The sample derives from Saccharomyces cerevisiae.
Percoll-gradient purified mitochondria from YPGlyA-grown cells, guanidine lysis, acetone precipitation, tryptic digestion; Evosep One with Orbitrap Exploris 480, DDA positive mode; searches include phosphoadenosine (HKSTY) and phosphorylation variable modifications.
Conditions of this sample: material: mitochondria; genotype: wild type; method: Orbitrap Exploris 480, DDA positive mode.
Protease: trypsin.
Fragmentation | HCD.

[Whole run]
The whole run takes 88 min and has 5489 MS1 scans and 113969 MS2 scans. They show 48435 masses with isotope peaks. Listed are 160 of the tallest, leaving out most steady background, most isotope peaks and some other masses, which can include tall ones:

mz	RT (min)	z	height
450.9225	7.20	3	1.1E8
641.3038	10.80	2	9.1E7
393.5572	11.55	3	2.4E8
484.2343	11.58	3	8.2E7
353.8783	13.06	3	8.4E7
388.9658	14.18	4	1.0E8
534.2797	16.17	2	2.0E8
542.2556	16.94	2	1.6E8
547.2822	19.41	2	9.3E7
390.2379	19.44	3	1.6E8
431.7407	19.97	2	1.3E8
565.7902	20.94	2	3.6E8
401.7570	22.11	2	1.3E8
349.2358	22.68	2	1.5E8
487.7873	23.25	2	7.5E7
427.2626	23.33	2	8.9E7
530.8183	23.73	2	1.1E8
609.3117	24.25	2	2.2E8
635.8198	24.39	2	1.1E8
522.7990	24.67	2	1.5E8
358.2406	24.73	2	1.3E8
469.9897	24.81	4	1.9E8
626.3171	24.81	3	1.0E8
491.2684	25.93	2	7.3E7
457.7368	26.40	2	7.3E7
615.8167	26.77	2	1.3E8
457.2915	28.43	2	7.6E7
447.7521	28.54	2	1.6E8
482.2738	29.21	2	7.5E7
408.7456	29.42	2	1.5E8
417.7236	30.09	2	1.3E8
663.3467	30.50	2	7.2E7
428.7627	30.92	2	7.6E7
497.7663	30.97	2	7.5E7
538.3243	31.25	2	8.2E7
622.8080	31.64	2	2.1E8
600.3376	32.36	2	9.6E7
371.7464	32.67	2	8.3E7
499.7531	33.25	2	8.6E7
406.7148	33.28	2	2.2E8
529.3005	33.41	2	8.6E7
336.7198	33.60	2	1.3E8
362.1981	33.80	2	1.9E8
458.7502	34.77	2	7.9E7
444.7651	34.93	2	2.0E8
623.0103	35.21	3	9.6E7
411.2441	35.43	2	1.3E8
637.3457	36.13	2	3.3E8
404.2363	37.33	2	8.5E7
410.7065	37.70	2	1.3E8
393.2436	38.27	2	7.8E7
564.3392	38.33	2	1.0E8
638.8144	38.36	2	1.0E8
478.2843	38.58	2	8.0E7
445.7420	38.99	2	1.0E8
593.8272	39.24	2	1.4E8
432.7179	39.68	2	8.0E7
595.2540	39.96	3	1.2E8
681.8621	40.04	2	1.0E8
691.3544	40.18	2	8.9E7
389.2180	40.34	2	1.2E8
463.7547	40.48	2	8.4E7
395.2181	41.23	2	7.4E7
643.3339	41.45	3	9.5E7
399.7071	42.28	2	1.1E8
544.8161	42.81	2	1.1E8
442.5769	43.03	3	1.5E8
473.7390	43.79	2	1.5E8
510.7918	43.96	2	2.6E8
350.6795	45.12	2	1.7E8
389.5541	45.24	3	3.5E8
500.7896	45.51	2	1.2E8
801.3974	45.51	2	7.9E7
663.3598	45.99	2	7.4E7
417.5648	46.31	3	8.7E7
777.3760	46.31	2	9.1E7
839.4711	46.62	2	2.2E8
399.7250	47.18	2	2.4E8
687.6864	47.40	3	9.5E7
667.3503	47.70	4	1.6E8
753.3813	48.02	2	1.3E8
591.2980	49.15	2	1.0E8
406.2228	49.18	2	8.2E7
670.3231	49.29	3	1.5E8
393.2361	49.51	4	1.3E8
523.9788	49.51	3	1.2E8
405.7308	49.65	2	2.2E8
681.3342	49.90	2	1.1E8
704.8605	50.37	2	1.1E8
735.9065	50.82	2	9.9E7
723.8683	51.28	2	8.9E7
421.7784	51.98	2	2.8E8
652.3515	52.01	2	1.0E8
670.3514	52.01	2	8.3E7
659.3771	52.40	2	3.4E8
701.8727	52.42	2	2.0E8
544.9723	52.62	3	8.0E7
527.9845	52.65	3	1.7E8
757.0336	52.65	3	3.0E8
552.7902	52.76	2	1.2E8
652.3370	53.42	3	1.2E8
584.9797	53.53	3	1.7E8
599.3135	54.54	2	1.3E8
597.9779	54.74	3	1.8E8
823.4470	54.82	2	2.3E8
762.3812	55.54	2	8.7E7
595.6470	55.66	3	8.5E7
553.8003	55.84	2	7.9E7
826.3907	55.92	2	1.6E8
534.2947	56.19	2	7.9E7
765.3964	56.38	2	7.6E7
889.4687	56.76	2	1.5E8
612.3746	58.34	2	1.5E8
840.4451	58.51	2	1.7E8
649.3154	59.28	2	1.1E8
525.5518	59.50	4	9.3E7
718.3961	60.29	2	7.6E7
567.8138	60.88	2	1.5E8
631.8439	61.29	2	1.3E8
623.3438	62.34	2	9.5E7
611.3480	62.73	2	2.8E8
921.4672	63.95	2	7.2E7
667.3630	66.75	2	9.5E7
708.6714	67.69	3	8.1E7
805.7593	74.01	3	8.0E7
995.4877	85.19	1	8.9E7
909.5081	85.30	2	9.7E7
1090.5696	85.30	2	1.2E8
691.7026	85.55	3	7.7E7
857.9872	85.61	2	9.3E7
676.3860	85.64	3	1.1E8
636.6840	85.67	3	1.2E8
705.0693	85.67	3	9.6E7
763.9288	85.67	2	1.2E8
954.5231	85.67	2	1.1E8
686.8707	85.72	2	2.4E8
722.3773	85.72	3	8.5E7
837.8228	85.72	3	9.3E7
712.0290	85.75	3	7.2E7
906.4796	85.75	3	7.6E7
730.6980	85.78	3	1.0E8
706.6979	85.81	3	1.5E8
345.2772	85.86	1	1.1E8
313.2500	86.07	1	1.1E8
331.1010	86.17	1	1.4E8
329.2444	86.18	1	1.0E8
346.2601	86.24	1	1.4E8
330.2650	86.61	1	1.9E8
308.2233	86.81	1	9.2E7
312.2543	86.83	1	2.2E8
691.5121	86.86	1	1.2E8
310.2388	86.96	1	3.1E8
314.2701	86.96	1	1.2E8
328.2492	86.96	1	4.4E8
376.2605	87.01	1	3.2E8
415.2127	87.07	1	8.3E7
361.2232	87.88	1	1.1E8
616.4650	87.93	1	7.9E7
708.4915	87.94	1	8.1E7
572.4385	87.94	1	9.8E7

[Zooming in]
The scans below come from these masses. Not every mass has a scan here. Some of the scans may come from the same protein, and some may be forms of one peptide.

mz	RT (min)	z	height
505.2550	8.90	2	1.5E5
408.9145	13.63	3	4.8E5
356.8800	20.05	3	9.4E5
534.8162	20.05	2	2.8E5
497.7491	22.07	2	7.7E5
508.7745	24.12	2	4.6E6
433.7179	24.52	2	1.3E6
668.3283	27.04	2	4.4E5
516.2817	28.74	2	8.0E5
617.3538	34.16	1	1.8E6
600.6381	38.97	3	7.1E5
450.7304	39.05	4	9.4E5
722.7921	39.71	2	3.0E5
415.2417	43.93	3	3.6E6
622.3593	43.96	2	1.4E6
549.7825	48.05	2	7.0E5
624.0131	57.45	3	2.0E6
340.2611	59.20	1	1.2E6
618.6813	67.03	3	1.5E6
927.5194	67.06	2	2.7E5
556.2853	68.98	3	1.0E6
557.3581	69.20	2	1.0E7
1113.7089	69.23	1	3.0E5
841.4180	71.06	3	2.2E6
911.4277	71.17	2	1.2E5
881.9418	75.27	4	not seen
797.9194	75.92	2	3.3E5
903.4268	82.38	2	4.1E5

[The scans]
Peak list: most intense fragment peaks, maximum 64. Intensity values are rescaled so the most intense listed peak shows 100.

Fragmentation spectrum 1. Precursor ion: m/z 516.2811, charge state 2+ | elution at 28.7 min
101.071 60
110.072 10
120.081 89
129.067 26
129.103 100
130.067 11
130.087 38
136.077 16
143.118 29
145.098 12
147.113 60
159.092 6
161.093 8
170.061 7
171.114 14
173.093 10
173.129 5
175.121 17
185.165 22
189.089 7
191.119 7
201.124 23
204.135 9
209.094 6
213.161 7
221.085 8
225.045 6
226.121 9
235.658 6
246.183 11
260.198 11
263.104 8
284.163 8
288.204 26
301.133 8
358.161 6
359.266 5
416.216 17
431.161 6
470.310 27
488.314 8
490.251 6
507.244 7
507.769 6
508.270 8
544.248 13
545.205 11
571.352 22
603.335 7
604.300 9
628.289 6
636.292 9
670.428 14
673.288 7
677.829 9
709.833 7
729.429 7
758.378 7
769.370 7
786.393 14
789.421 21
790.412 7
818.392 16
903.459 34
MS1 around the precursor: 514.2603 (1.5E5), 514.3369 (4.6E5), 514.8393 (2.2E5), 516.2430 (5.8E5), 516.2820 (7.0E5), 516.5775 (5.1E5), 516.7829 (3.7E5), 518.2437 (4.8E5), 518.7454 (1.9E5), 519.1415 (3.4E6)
Identified fragments:
mz,ion
147.113,y1 +K
246.183,y2 +V
359.266,y3 +L
488.314,y4 +E
603.335,y5 +D
789.421,y6 +W
903.459,y7 +N
544.248,b4
673.288,b5 +E
786.393,b6 +L
129.103,y1-H2O
130.087,y1-NH3
226.121,b2-NH3
507.769,parent-NH3++
358.161,int(DEL)
431.161,int(WDE)
545.205,int(NWDE)
159.092,immonium W
508.270,parent-NH3++ 13C
Proposed sequence: KNWDELVK
ID confidence: 99%
Other contenders: none in contention
From: Aminopeptidase 2, mitochondrial (APE2, P32454)

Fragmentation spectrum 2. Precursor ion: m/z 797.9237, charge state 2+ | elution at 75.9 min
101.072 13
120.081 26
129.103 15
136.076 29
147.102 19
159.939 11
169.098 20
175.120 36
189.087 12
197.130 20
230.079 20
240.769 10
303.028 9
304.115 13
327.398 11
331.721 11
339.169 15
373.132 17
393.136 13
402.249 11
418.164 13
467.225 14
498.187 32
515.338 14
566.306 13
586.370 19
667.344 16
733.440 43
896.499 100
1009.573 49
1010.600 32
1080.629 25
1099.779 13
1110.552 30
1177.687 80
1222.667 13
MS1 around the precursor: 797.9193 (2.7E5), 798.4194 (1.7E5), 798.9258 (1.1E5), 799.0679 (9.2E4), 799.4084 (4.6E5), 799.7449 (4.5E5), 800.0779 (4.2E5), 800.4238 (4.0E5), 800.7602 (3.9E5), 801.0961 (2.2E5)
Identified fragments:
mz,ion
175.120,y1 +R
402.249,y3 +LN
515.338,y4 +L
586.370,y5 +A
733.440,y6 +F
896.499,y7 +Y
1009.573,y8 +L
1080.629,y9 +A
1177.687,y10 +P
189.087,b2 +TS
304.115,b3 +D
418.164,b4 +N
498.187,b5-NH3
169.098,int(PA)
230.079,int(DN)
120.081,immonium F
136.076,immonium Y
Proposed sequence: TSDNPALYFALLNR
ID confidence: 90%
Other contenders: none in contention
From: Protein MNE1 (MNE1, P24720)

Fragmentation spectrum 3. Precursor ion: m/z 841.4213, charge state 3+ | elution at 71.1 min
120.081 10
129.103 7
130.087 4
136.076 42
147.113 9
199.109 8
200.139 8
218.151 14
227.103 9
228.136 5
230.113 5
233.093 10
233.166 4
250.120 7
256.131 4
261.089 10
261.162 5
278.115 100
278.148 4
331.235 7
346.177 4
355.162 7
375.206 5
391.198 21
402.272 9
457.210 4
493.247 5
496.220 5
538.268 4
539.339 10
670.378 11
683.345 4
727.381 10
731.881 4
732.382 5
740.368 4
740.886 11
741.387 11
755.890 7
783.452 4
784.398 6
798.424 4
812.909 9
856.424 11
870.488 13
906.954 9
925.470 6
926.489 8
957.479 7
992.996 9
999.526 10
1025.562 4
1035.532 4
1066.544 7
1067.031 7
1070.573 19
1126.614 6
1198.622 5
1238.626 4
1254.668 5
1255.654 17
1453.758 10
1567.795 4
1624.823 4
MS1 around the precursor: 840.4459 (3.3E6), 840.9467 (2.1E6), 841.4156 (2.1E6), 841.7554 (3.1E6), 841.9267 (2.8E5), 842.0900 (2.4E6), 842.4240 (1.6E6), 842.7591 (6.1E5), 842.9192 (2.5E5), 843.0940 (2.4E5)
Identified fragments:
mz,ion
147.113,y1 +K
218.151,y2 +A
331.235,y3 +I
402.272,y4 +A
539.339,y5 +H
670.378,y6 +M
783.452,y7 +I
870.488,y8 +S
999.526,y9 +E
1070.573,y10 +A
1198.622,y11 +Q
1255.654,y12 +G
1453.758,y14 +PT
727.381,y14++
755.890,y15++ +G
1567.795,y16 +G
784.398,y16++
1624.823,y17 +G
812.909,y17++
856.424,y18++ +S
906.954,y19++ +T
957.479,y20++ +T
992.996,y21++ +A
1066.544,y22++ +F
278.115,b2 +YN
391.198,b3 +I
538.268,b4 +F
129.103,y1-H2O
130.087,y1-NH3
200.139,y2-H2O
1238.626,y12-NH3
261.089,b2-NH3
250.120,a2
199.109,int(PT)
228.136,int(NI)
233.166,int(IF-CO)
256.131,int(GPT)
261.162,int(IF)
375.206,int(NIF)
120.081,immonium F
136.076,immonium Y
Proposed sequence: YNIFATTSGGGPTGQAESIMHAIAK
ID confidence: 99%
Other contenders: none in contention
From: Small ribosomal subunit protein uS9m (MRPS9, P38120)

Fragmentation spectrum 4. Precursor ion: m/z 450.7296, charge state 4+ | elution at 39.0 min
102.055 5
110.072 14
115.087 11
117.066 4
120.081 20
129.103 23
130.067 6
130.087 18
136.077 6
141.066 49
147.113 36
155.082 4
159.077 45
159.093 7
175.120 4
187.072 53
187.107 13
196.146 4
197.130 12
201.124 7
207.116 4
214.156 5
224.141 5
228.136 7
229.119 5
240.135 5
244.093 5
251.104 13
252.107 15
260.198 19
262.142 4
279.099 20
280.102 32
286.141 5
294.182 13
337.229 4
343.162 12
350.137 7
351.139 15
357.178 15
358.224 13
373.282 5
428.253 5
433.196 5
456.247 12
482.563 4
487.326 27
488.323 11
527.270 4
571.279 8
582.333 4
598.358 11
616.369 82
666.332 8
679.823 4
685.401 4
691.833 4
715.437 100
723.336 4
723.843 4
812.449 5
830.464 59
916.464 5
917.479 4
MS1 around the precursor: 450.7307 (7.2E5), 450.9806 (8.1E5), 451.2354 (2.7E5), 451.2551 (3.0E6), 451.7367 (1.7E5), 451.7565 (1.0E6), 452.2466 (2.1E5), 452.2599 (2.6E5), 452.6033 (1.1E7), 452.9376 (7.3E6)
Identified fragments:
mz,ion
147.113,y1 +K
294.182,y2 +F
666.332,y5 +GWE
916.464,y7 +HL
527.270,y8++ +H
679.823,y11++ +GM[Oxidation]T
723.336,y12++ +S
482.563,y12+++
129.103,y1-H2O
130.087,y1-NH3
224.141,b2-H2O
337.229,b3-H2O
214.156,a2
102.055,immonium E
110.072,immonium H
120.081,immonium F
159.093,immonium W
723.843,y12++ 13C
Proposed sequence: QLISGM[Oxidation]THHLGWEFK
ID confidence: 99%
Other contenders: none in contention
From: Aminopeptidase 2, mitochondrial (APE2, P32454)

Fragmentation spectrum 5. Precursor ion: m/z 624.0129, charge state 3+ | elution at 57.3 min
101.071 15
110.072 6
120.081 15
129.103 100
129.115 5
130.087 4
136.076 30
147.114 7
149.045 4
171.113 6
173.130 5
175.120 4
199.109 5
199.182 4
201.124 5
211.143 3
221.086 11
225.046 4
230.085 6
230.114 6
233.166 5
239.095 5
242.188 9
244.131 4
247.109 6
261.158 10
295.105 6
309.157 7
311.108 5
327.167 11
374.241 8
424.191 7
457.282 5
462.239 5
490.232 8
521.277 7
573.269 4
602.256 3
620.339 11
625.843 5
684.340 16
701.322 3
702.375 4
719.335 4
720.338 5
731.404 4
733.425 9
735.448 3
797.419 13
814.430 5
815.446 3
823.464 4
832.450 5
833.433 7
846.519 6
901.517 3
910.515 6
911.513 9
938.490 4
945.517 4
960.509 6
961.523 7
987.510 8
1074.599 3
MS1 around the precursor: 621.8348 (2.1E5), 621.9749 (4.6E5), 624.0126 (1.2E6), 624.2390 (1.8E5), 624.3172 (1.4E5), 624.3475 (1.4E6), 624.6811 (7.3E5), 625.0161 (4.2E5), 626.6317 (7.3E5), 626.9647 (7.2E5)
Identified fragments:
mz,ion
147.114,y1 +K
261.158,y2 +N
374.241,y3 +L
521.277,y4 +M[Oxidation]
684.340,y5 +Y
797.419,y6 +L
910.515,y7 +L
242.188,b2 +LK
731.404,b6
832.450,b7 +T
960.509,b8 +Q
129.103,y1-H2O
130.087,y1-NH3
244.131,y2-NH3
457.282,y4-CH4SO
620.339,y5-CH4SO
733.425,y6-CH4SO
814.430,b7-H2O
815.446,b7-NH3
309.157,int(PTQ-H2O)
327.167,int(PTQ)
424.191,int(LYM[Oxidation])
490.232,int(PTQY)
719.335,int(PTQYTQ)
101.071,immonium Q
136.076,immonium Y
Proposed sequence: LKPTQYTQLLYM[Oxidation]LNK
ID confidence: 99%
Other contenders: none in contention
From: Small ribosomal subunit protein uS9m (MRPS9, P38120)

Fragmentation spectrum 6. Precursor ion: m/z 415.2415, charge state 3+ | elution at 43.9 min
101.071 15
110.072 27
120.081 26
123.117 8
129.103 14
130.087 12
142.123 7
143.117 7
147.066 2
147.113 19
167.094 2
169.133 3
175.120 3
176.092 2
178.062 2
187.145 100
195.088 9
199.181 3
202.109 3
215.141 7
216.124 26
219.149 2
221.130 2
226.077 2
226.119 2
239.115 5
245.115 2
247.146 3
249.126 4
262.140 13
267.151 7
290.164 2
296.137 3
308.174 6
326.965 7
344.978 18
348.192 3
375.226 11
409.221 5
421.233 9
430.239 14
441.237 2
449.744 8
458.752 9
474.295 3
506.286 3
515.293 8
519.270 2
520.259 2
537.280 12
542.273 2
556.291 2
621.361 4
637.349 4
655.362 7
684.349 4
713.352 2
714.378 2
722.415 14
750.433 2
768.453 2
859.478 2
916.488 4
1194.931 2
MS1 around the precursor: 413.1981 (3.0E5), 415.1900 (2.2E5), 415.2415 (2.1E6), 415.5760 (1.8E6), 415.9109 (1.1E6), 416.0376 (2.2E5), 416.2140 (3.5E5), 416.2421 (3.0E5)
Identified fragments:
mz,ion
147.113,y1 +K
262.140,y2 +D
375.226,y3 +L
474.295,y4 +V
621.361,y5 +F
722.415,y6 +T
859.478,y7 +H
430.239,y7++
916.488,y8 +G
458.752,y8++
515.293,y9++ +L
215.141,b2 +TI
129.103,y1-H2O
130.087,y1-NH3
245.115,y2-NH3
421.233,y7-H2O++
449.744,y8-H2O++
506.286,y9-H2O++
187.145,a2
167.094,int(GH-CO)
195.088,int(GH)
219.149,int(FV-CO)
221.130,int(TF-CO)
239.115,int(HT)
247.146,int(FV)
249.126,int(TF)
296.137,int(GHT)
308.174,int(LGH)
348.192,int(TFV)
409.221,int(LGHT)
110.072,immonium H
120.081,immonium F
Proposed sequence: TILGHTFVLDK
ID confidence: 99%
Other contenders: none in contention
From: Sorting assembly machinery 50 kDa subunit (SAM50, P53969)

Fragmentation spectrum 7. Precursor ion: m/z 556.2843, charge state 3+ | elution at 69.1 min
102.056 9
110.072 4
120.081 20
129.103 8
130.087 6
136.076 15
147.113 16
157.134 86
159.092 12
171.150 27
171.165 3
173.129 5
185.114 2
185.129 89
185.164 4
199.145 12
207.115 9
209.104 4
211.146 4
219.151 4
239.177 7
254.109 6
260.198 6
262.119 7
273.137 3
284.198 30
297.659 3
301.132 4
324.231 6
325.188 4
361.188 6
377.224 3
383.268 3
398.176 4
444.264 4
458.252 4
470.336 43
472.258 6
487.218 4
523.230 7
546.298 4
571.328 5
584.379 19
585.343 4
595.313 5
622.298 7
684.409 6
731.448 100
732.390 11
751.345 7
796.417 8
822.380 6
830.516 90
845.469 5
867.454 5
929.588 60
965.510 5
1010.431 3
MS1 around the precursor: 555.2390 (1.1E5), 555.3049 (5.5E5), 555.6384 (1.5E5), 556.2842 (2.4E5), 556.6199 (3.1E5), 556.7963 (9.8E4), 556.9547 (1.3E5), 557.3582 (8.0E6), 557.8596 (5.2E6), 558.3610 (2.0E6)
Identified fragments:
mz,ion
147.113,y1 +K
546.298,y4 +NWV
732.390,y5 +W
845.469,y6 +L
209.104,b2 +AH
523.230,b5 +QEG
262.119,b5++
622.298,b6 +V
751.345,b7 +E
822.380,b8 +A
129.103,y1-H2O
130.087,y1-NH3
102.056,immonium E
110.072,immonium H
159.092,immonium W
Proposed sequence: AHQEGVEALWNWVK
ID confidence: 90%
Other contenders: none in contention
From: Aminopeptidase 2, mitochondrial (APE2, P32454)

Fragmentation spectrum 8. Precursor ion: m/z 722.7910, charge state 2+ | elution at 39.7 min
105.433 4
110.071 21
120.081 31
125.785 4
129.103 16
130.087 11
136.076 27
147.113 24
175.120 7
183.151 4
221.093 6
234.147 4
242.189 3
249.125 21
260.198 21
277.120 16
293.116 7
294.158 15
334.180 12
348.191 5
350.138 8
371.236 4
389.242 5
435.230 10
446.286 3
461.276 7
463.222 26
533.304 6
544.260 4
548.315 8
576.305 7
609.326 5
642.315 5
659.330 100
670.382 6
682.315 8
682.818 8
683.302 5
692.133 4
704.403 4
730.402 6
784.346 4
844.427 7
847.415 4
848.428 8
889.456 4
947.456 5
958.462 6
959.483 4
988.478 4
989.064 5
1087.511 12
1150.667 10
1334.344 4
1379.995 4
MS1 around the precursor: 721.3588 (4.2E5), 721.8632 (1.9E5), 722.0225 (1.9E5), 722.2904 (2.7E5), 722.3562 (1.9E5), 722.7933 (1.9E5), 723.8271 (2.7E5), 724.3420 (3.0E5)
Identified fragments: no assignments
Proposed sequence: unidentified

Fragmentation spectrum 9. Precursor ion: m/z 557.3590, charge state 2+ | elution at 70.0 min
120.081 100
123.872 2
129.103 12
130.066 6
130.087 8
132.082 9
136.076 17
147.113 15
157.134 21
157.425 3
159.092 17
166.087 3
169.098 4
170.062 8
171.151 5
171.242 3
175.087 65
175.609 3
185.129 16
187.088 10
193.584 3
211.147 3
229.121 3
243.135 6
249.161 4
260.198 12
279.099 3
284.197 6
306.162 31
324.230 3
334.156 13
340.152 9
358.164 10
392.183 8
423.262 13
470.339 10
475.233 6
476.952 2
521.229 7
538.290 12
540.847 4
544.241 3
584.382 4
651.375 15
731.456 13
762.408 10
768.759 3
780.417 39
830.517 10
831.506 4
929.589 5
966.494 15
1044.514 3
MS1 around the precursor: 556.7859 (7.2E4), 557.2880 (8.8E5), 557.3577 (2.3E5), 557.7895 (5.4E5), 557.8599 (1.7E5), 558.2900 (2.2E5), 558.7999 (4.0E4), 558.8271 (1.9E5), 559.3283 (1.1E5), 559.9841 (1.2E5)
Identified fragments:
mz,ion
147.113,y1 +K
260.198,y2 +L
470.339,y4 +PL
584.382,y5 +N
731.456,y6 +F
830.517,y7 +V
929.589,y8 +V
185.129,b2 +AL
284.197,b3 +V
129.103,y1-H2O
130.087,y1-NH3
157.134,a2
324.230,int(PLL)
120.081,immonium F
Proposed sequence: ALVVFNPLLK
ID confidence: 99%
Other contenders: none in contention
From: Small ribosomal subunit protein uS9m (MRPS9, P38120)
Apparently also in the isolation window: FWELDYLK (2+), giving b2 334.156, y3 423.262, y4 538.290, y5 651.375, y6 780.417, y7 966.494

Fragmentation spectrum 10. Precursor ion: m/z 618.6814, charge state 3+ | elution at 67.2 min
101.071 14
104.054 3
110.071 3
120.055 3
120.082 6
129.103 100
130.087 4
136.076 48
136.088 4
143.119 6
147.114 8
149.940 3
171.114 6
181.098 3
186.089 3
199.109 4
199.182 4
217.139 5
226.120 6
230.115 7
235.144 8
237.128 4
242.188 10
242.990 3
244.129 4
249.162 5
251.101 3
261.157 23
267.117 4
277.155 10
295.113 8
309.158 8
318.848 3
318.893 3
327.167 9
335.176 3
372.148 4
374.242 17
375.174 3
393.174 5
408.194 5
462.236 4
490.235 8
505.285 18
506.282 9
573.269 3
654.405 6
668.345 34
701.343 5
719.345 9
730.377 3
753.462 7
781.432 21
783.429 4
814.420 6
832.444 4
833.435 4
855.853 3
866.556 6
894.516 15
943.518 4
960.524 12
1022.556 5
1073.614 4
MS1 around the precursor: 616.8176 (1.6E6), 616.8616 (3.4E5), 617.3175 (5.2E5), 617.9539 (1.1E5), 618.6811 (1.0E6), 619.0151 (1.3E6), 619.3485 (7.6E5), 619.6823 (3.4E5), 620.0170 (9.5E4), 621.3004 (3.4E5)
Relative to scan 5, the neutral mass is about 15.99 Da lighter. Shared peaks include scan 5's b2, b8, y1, y2 and y3. Shifted by that mass: scan 5's y4 to 505.285, y5 to 668.345, y6 to 781.432, y7 to 894.516.
Identified fragments:
mz,ion
147.114,y1 +K
261.157,y2 +N
374.242,y3 +L
505.285,y4 +M
668.345,y5 +Y
781.432,y6 +L
894.516,y7 +L
242.188,b2 +LK
960.524,b8
1073.614,b9 +L
129.103,y1-H2O
130.087,y1-NH3
244.129,y2-NH3
171.114,int(PT-CO)
181.098,int(PT-H2O)
199.109,int(PT)
230.115,int(TQ)
249.162,int(LY-CO)
267.117,int(YM-CO)
277.155,int(LY)
295.113,int(YM)
309.158,int(PTQ-H2O)
327.167,int(PTQ)
408.194,int(LYM)
490.235,int(PTQY)
101.071,immonium Q
104.054,immonium M
136.076,immonium Y
Proposed sequence: LKPTQYTQLLYMLNK
ID confidence: 99%
Other contenders: none in contention
From: Small ribosomal subunit protein uS9m (MRPS9, P38120)

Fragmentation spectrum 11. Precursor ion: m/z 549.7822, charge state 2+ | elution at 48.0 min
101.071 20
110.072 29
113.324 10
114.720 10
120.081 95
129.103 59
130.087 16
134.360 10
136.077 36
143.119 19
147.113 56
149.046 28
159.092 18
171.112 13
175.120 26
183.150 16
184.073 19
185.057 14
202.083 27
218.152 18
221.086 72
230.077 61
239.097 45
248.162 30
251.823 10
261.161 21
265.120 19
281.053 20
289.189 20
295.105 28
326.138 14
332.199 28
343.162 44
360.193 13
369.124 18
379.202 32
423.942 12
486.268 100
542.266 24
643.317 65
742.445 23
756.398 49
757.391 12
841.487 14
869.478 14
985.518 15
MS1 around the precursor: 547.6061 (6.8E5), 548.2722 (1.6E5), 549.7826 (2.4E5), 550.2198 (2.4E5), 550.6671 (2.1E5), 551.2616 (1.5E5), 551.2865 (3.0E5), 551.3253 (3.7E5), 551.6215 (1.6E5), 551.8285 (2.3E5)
Identified fragments:
mz,ion
147.113,y1 +K
248.162,y2 +T
379.202,y3 +M
542.266,y4 +Y
643.317,y5 +T
756.398,y6 +I
869.478,y7 +L
230.077,b2 +ND
343.162,b3 +L
129.103,y1-H2O
130.087,y1-NH3
326.138,b3-NH3
202.083,a2
136.077,immonium Y
Proposed sequence: NDLITYMTK
ID confidence: 99%
Other contenders: none in contention
From: Cytochrome c isoform 2 (CYC7, P00045)

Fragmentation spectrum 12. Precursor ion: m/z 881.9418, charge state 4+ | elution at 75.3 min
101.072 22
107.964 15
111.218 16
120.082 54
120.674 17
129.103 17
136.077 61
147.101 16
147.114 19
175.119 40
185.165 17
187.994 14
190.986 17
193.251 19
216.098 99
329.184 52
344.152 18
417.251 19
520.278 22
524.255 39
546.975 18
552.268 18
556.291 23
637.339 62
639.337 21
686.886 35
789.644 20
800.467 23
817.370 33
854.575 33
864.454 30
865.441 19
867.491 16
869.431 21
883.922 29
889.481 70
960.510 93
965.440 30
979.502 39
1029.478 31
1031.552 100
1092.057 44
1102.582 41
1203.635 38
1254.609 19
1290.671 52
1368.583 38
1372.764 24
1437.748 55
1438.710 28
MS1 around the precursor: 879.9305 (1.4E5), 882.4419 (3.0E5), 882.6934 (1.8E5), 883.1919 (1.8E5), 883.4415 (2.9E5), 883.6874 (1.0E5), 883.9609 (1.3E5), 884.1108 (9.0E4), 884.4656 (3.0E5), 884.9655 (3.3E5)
Identified fragments: no assignments
Proposed sequence: no peptide assigned

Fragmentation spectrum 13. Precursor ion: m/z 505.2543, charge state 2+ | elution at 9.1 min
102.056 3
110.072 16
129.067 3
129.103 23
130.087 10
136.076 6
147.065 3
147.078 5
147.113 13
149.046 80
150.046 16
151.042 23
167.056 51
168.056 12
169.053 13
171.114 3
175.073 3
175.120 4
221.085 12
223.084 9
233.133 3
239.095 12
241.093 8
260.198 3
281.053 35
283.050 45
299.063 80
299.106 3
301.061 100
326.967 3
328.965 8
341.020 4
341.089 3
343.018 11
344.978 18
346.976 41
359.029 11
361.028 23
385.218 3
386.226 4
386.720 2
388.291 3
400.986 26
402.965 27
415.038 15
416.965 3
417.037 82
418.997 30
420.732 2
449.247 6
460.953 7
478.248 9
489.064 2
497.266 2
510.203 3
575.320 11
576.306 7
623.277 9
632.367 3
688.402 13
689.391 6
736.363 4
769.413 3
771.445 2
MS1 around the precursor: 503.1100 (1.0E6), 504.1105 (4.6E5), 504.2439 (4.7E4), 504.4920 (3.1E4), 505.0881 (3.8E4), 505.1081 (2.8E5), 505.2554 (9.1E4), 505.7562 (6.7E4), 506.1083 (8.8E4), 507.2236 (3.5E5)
Identified fragments:
mz,ion
147.113,y1 +K
260.198,y2 +I
575.320,y5 +SNN
688.402,y6 +L
175.073,b2 +SS
129.103,y1-H2O
130.087,y1-NH3
147.078,a2
Proposed sequence: SSM[Oxidation]LSNNIK
ID confidence: 90%
Other contenders: none in contention
From: Small ribosomal subunit protein uS9m (MRPS9, P38120)

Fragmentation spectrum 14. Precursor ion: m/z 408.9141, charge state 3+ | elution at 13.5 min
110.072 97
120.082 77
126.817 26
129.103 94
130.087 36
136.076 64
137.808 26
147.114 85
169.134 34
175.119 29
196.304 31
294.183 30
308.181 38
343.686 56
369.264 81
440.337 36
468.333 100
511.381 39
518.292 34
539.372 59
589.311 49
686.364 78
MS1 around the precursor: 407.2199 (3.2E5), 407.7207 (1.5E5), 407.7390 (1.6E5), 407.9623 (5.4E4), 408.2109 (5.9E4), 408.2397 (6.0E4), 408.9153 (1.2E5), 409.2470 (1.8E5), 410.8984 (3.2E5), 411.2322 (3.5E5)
Identified fragments:
mz,ion
147.114,y1 +K
294.183,y2 +F
589.311,y5 +ASH
686.364,y6 +P
343.686,y6++
369.264,b3 +RVI
468.333,b4 +V
539.372,b5 +A
129.103,y1-H2O
130.087,y1-NH3
440.337,a4
110.072,immonium H
120.082,immonium F
Proposed sequence: RVIVAPASHFK
ID confidence: 99%
Other contenders: none in contention
From: Protein FMP23, mitochondrial (FMP23, P38231)

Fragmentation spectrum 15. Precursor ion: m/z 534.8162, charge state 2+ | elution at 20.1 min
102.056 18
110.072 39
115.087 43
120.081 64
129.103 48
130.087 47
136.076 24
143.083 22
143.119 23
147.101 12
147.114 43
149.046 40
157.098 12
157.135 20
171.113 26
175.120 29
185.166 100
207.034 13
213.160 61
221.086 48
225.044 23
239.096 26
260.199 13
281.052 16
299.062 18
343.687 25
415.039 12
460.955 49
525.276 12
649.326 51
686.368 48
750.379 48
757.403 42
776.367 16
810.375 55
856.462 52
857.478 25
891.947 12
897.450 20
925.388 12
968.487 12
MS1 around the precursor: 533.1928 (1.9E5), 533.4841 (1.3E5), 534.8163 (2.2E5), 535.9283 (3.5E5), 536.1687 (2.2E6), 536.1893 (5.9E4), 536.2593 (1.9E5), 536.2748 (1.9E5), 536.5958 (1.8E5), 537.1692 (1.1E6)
Compared with scan 14, this peptide measures about 156.10 Da lighter. The peaks in common include that scan's y1, y6 and y6++. Shifted by that mass: that scan's b3 to 213.160 (b2 here).
Identified fragments:
mz,ion
147.114,y1 +K
686.368,y6
343.687,y6++
757.403,y7 +A
856.462,y8 +V
213.160,b2 +VI
129.103,y1-H2O
130.087,y1-NH3
185.166,a2
110.072,immonium H
120.081,immonium F
Proposed sequence: VIVAPASHFK
ID confidence: 90%
Other contenders: none in contention
From: Protein FMP23, mitochondrial (FMP23, P38231)
Apparently also in the isolation window: VAFTGSTATGR (2+), giving b2 171.113, y1 175.120, y7 649.326, y8 750.379, y9 897.450, y10 968.487

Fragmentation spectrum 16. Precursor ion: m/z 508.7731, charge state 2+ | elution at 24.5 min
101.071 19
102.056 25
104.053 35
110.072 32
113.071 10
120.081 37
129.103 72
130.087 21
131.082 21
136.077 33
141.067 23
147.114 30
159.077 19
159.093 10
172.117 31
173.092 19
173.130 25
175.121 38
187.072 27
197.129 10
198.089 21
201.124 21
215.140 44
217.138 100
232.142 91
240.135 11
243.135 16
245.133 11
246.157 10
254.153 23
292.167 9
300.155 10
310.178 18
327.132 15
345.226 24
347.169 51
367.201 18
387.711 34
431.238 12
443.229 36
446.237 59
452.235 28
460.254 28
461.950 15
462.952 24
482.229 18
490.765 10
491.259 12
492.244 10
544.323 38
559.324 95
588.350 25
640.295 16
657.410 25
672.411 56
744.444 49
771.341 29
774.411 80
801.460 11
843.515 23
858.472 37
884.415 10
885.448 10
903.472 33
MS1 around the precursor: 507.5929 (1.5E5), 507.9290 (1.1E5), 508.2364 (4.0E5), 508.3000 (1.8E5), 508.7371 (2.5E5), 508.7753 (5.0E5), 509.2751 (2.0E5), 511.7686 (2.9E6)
Identified fragments:
mz,ion
175.121,y1 +R
232.142,y2 +G
347.169,y3 +N[Deamidated]
446.237,y4 +V
559.324,y5 +L
672.411,y6 +I
801.460,y7 +E
858.472,y8 +G
159.077,b2 +GT
141.067,b2-H2O
198.089,b3-H2O
327.132,b4-H2O
131.082,a2
300.155,int(GEI)
102.056,immonium E
Proposed sequence: GTGEILVN[Deamidated]GR
ID confidence: 99%
Other contenders: none in contention
From: Small ribosomal subunit protein uS9m (MRPS9, P38120)

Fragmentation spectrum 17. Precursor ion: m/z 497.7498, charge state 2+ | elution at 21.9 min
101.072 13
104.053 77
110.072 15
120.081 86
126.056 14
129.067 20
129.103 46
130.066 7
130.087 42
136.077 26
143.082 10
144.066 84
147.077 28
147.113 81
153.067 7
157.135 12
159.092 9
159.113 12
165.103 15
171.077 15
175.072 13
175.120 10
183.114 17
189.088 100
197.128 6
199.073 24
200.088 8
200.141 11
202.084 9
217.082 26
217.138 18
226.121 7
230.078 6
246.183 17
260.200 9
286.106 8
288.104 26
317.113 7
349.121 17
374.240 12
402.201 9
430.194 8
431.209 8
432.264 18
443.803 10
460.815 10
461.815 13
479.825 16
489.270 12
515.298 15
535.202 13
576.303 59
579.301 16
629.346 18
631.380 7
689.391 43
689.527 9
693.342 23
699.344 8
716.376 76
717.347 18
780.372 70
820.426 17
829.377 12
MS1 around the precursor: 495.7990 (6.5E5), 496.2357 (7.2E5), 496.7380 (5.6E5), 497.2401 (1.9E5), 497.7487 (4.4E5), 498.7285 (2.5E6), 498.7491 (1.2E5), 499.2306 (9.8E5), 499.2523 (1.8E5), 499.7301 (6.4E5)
Against scan 13, the neutral mass is about 15.01 Da lighter. Shared peaks include that scan's b2, y1 and y2.
Identified fragments:
mz,ion
147.113,y1 +K
260.200,y2 +I
374.240,y3 +N
489.270,y4 +N[Deamidated]
576.303,y5 +S
689.391,y6 +L
820.426,y7 +M
175.072,b2 +SS
129.103,y1-H2O
130.087,y1-NH3
402.201,y7-NH3++
288.104,b3-H2O
147.077,a2
317.113,int(SN[Deamidated]N)
430.194,int(LSN[Deamidated]N)
104.053,immonium M
Proposed sequence: SSMLSN[Deamidated]NIK
ID confidence: 95%
Other contenders: none in contention
From: Small ribosomal subunit protein uS9m (MRPS9, P38120)

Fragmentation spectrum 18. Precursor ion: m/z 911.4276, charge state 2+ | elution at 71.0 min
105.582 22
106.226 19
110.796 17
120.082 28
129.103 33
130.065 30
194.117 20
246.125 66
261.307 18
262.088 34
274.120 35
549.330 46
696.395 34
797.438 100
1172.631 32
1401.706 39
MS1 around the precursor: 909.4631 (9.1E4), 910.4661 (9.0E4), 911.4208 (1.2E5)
Identified fragments:
mz,ion
549.330,y5
696.395,y6 +F
797.438,y7 +T
1172.631,y10 +DFI
1401.706,y12 +ND
274.120,b2 +SW
129.103,y1-H2O
246.125,a2
262.088,int(M[Oxidation]N)
120.082,immonium F
Proposed sequence: SWM[Oxidation]NDDFITFSTTIK
ID confidence: 90%
Other contenders: none in contention
From: Sorting assembly machinery 50 kDa subunit (SAM50, P53969)

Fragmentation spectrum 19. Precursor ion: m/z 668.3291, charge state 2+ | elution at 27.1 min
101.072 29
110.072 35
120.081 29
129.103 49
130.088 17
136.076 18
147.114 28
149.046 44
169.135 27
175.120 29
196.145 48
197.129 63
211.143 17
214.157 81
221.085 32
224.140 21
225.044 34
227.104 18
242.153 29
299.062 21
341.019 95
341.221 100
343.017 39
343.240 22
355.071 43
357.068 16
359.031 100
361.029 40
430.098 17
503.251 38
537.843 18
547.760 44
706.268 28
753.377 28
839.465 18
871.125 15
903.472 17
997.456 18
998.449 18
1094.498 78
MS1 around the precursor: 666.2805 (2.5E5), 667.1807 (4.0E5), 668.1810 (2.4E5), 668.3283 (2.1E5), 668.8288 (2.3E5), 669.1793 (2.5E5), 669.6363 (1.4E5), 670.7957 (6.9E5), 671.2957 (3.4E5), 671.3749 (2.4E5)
Identified fragments:
mz,ion
147.114,y1 +K
753.377,y6
997.456,y8 +ED
1094.498,y9 +P
547.760,y9++
242.153,b2 +QL
129.103,y1-H2O
130.088,y1-NH3
224.140,b2-H2O
101.072,a1
214.157,a2
136.076,immonium Y
Proposed sequence: QLPEDSNYIEK
ID confidence: 80%
Other contenders: none in contention
From: Protein FMP23, mitochondrial (FMP23, P38231), if the peptide is right

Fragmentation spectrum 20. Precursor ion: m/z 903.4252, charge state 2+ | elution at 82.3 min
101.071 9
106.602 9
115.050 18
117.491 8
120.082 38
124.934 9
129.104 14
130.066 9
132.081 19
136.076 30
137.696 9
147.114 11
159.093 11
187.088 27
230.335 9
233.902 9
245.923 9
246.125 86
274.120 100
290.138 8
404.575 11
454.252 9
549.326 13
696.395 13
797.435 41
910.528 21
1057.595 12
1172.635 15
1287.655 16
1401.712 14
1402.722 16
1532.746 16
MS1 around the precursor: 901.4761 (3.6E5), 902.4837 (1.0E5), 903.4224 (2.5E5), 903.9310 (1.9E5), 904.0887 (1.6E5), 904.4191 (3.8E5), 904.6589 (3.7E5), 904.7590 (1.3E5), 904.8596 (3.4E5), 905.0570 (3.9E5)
Compared with scan 18, this peptide measures about 16.00 Da lighter. Shared peaks include that scan's b2, y5, y6, y7, y10 and y12.
Identified fragments:
mz,ion
147.114,y1 +K
549.326,y5
696.395,y6 +F
797.435,y7 +T
910.528,y8 +I
1057.595,y9 +F
1172.635,y10 +D
1287.655,y11 +D
1401.712,y12 +N
1532.746,y13 +M
274.120,b2 +SW
129.104,y1-H2O
246.125,a2
290.138,int(STT)
120.082,immonium F
159.093,immonium W
1402.722,y12 13C
Proposed sequence: SWMNDDFITFSTTIK
ID confidence: 99%
Other contenders: none in contention
From: Sorting assembly machinery 50 kDa subunit (SAM50, P53969)

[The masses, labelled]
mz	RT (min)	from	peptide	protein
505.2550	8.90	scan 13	SSM[Oxidation]LSNNIK	MRPS9
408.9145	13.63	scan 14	RVIVAPASHFK	FMP23
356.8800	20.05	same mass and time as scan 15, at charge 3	VIVAPASHFK	FMP23
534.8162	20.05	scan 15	VIVAPASHFK	FMP23
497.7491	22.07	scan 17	SSMLSN[Deamidated]NIK	MRPS9
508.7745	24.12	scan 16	GTGEILVN[Deamidated]GR	MRPS9
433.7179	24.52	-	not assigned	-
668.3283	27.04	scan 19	QLPEDSNYIEK (uncertain)	FMP23, if the peptide is right
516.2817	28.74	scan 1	KNWDELVK	APE2
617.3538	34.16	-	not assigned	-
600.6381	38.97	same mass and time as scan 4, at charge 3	QLISGM[Oxidation]THHLGWEFK	APE2
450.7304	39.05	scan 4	QLISGM[Oxidation]THHLGWEFK	APE2
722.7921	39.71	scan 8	not assigned	-
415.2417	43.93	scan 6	TILGHTFVLDK	SAM50
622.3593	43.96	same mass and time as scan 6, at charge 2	TILGHTFVLDK	SAM50
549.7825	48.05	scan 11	NDLITYMTK	CYC7
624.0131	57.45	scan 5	LKPTQYTQLLYM[Oxidation]LNK	MRPS9
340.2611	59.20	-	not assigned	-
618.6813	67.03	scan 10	LKPTQYTQLLYMLNK	MRPS9
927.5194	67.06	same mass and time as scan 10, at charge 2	LKPTQYTQLLYMLNK	MRPS9
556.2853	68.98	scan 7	AHQEGVEALWNWVK	APE2
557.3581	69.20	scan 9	ALVVFNPLLK	MRPS9
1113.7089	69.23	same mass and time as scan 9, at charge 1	ALVVFNPLLK	MRPS9
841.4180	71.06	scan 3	YNIFATTSGGGPTGQAESIMHAIAK	MRPS9
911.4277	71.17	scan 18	SWM[Oxidation]NDDFITFSTTIK	SAM50
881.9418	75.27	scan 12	not assigned	-
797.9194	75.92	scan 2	TSDNPALYFALLNR	MNE1
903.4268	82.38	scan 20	SWMNDDFITFSTTIK	SAM50

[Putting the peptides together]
- Scans 1, 4 and 7: 3 peptides of Aminopeptidase 2, mitochondrial (APE2, P32454). These scans cover residues 717-731 and 855-876 of its 952 residues.
- Scans 3, 5, 9, 10, 13, 16 and 17: 5 peptides of Small ribosomal subunit protein uS9m (MRPS9, P38120). These scans cover residues 98-112, 136-144, 172-181 and 209-243 of its 278 residues.
- Scans 6, 18 and 20: 2 peptides of Sorting assembly machinery 50 kDa subunit (SAM50, P53969). These scans cover residues 276-286 and 322-336 of its 484 residues.
- Scans 14 and 15: 2 peptides of Protein FMP23, mitochondrial (FMP23, P38231). These scans cover residues 29-39 of its 175 residues. Scan 19 may belong here too.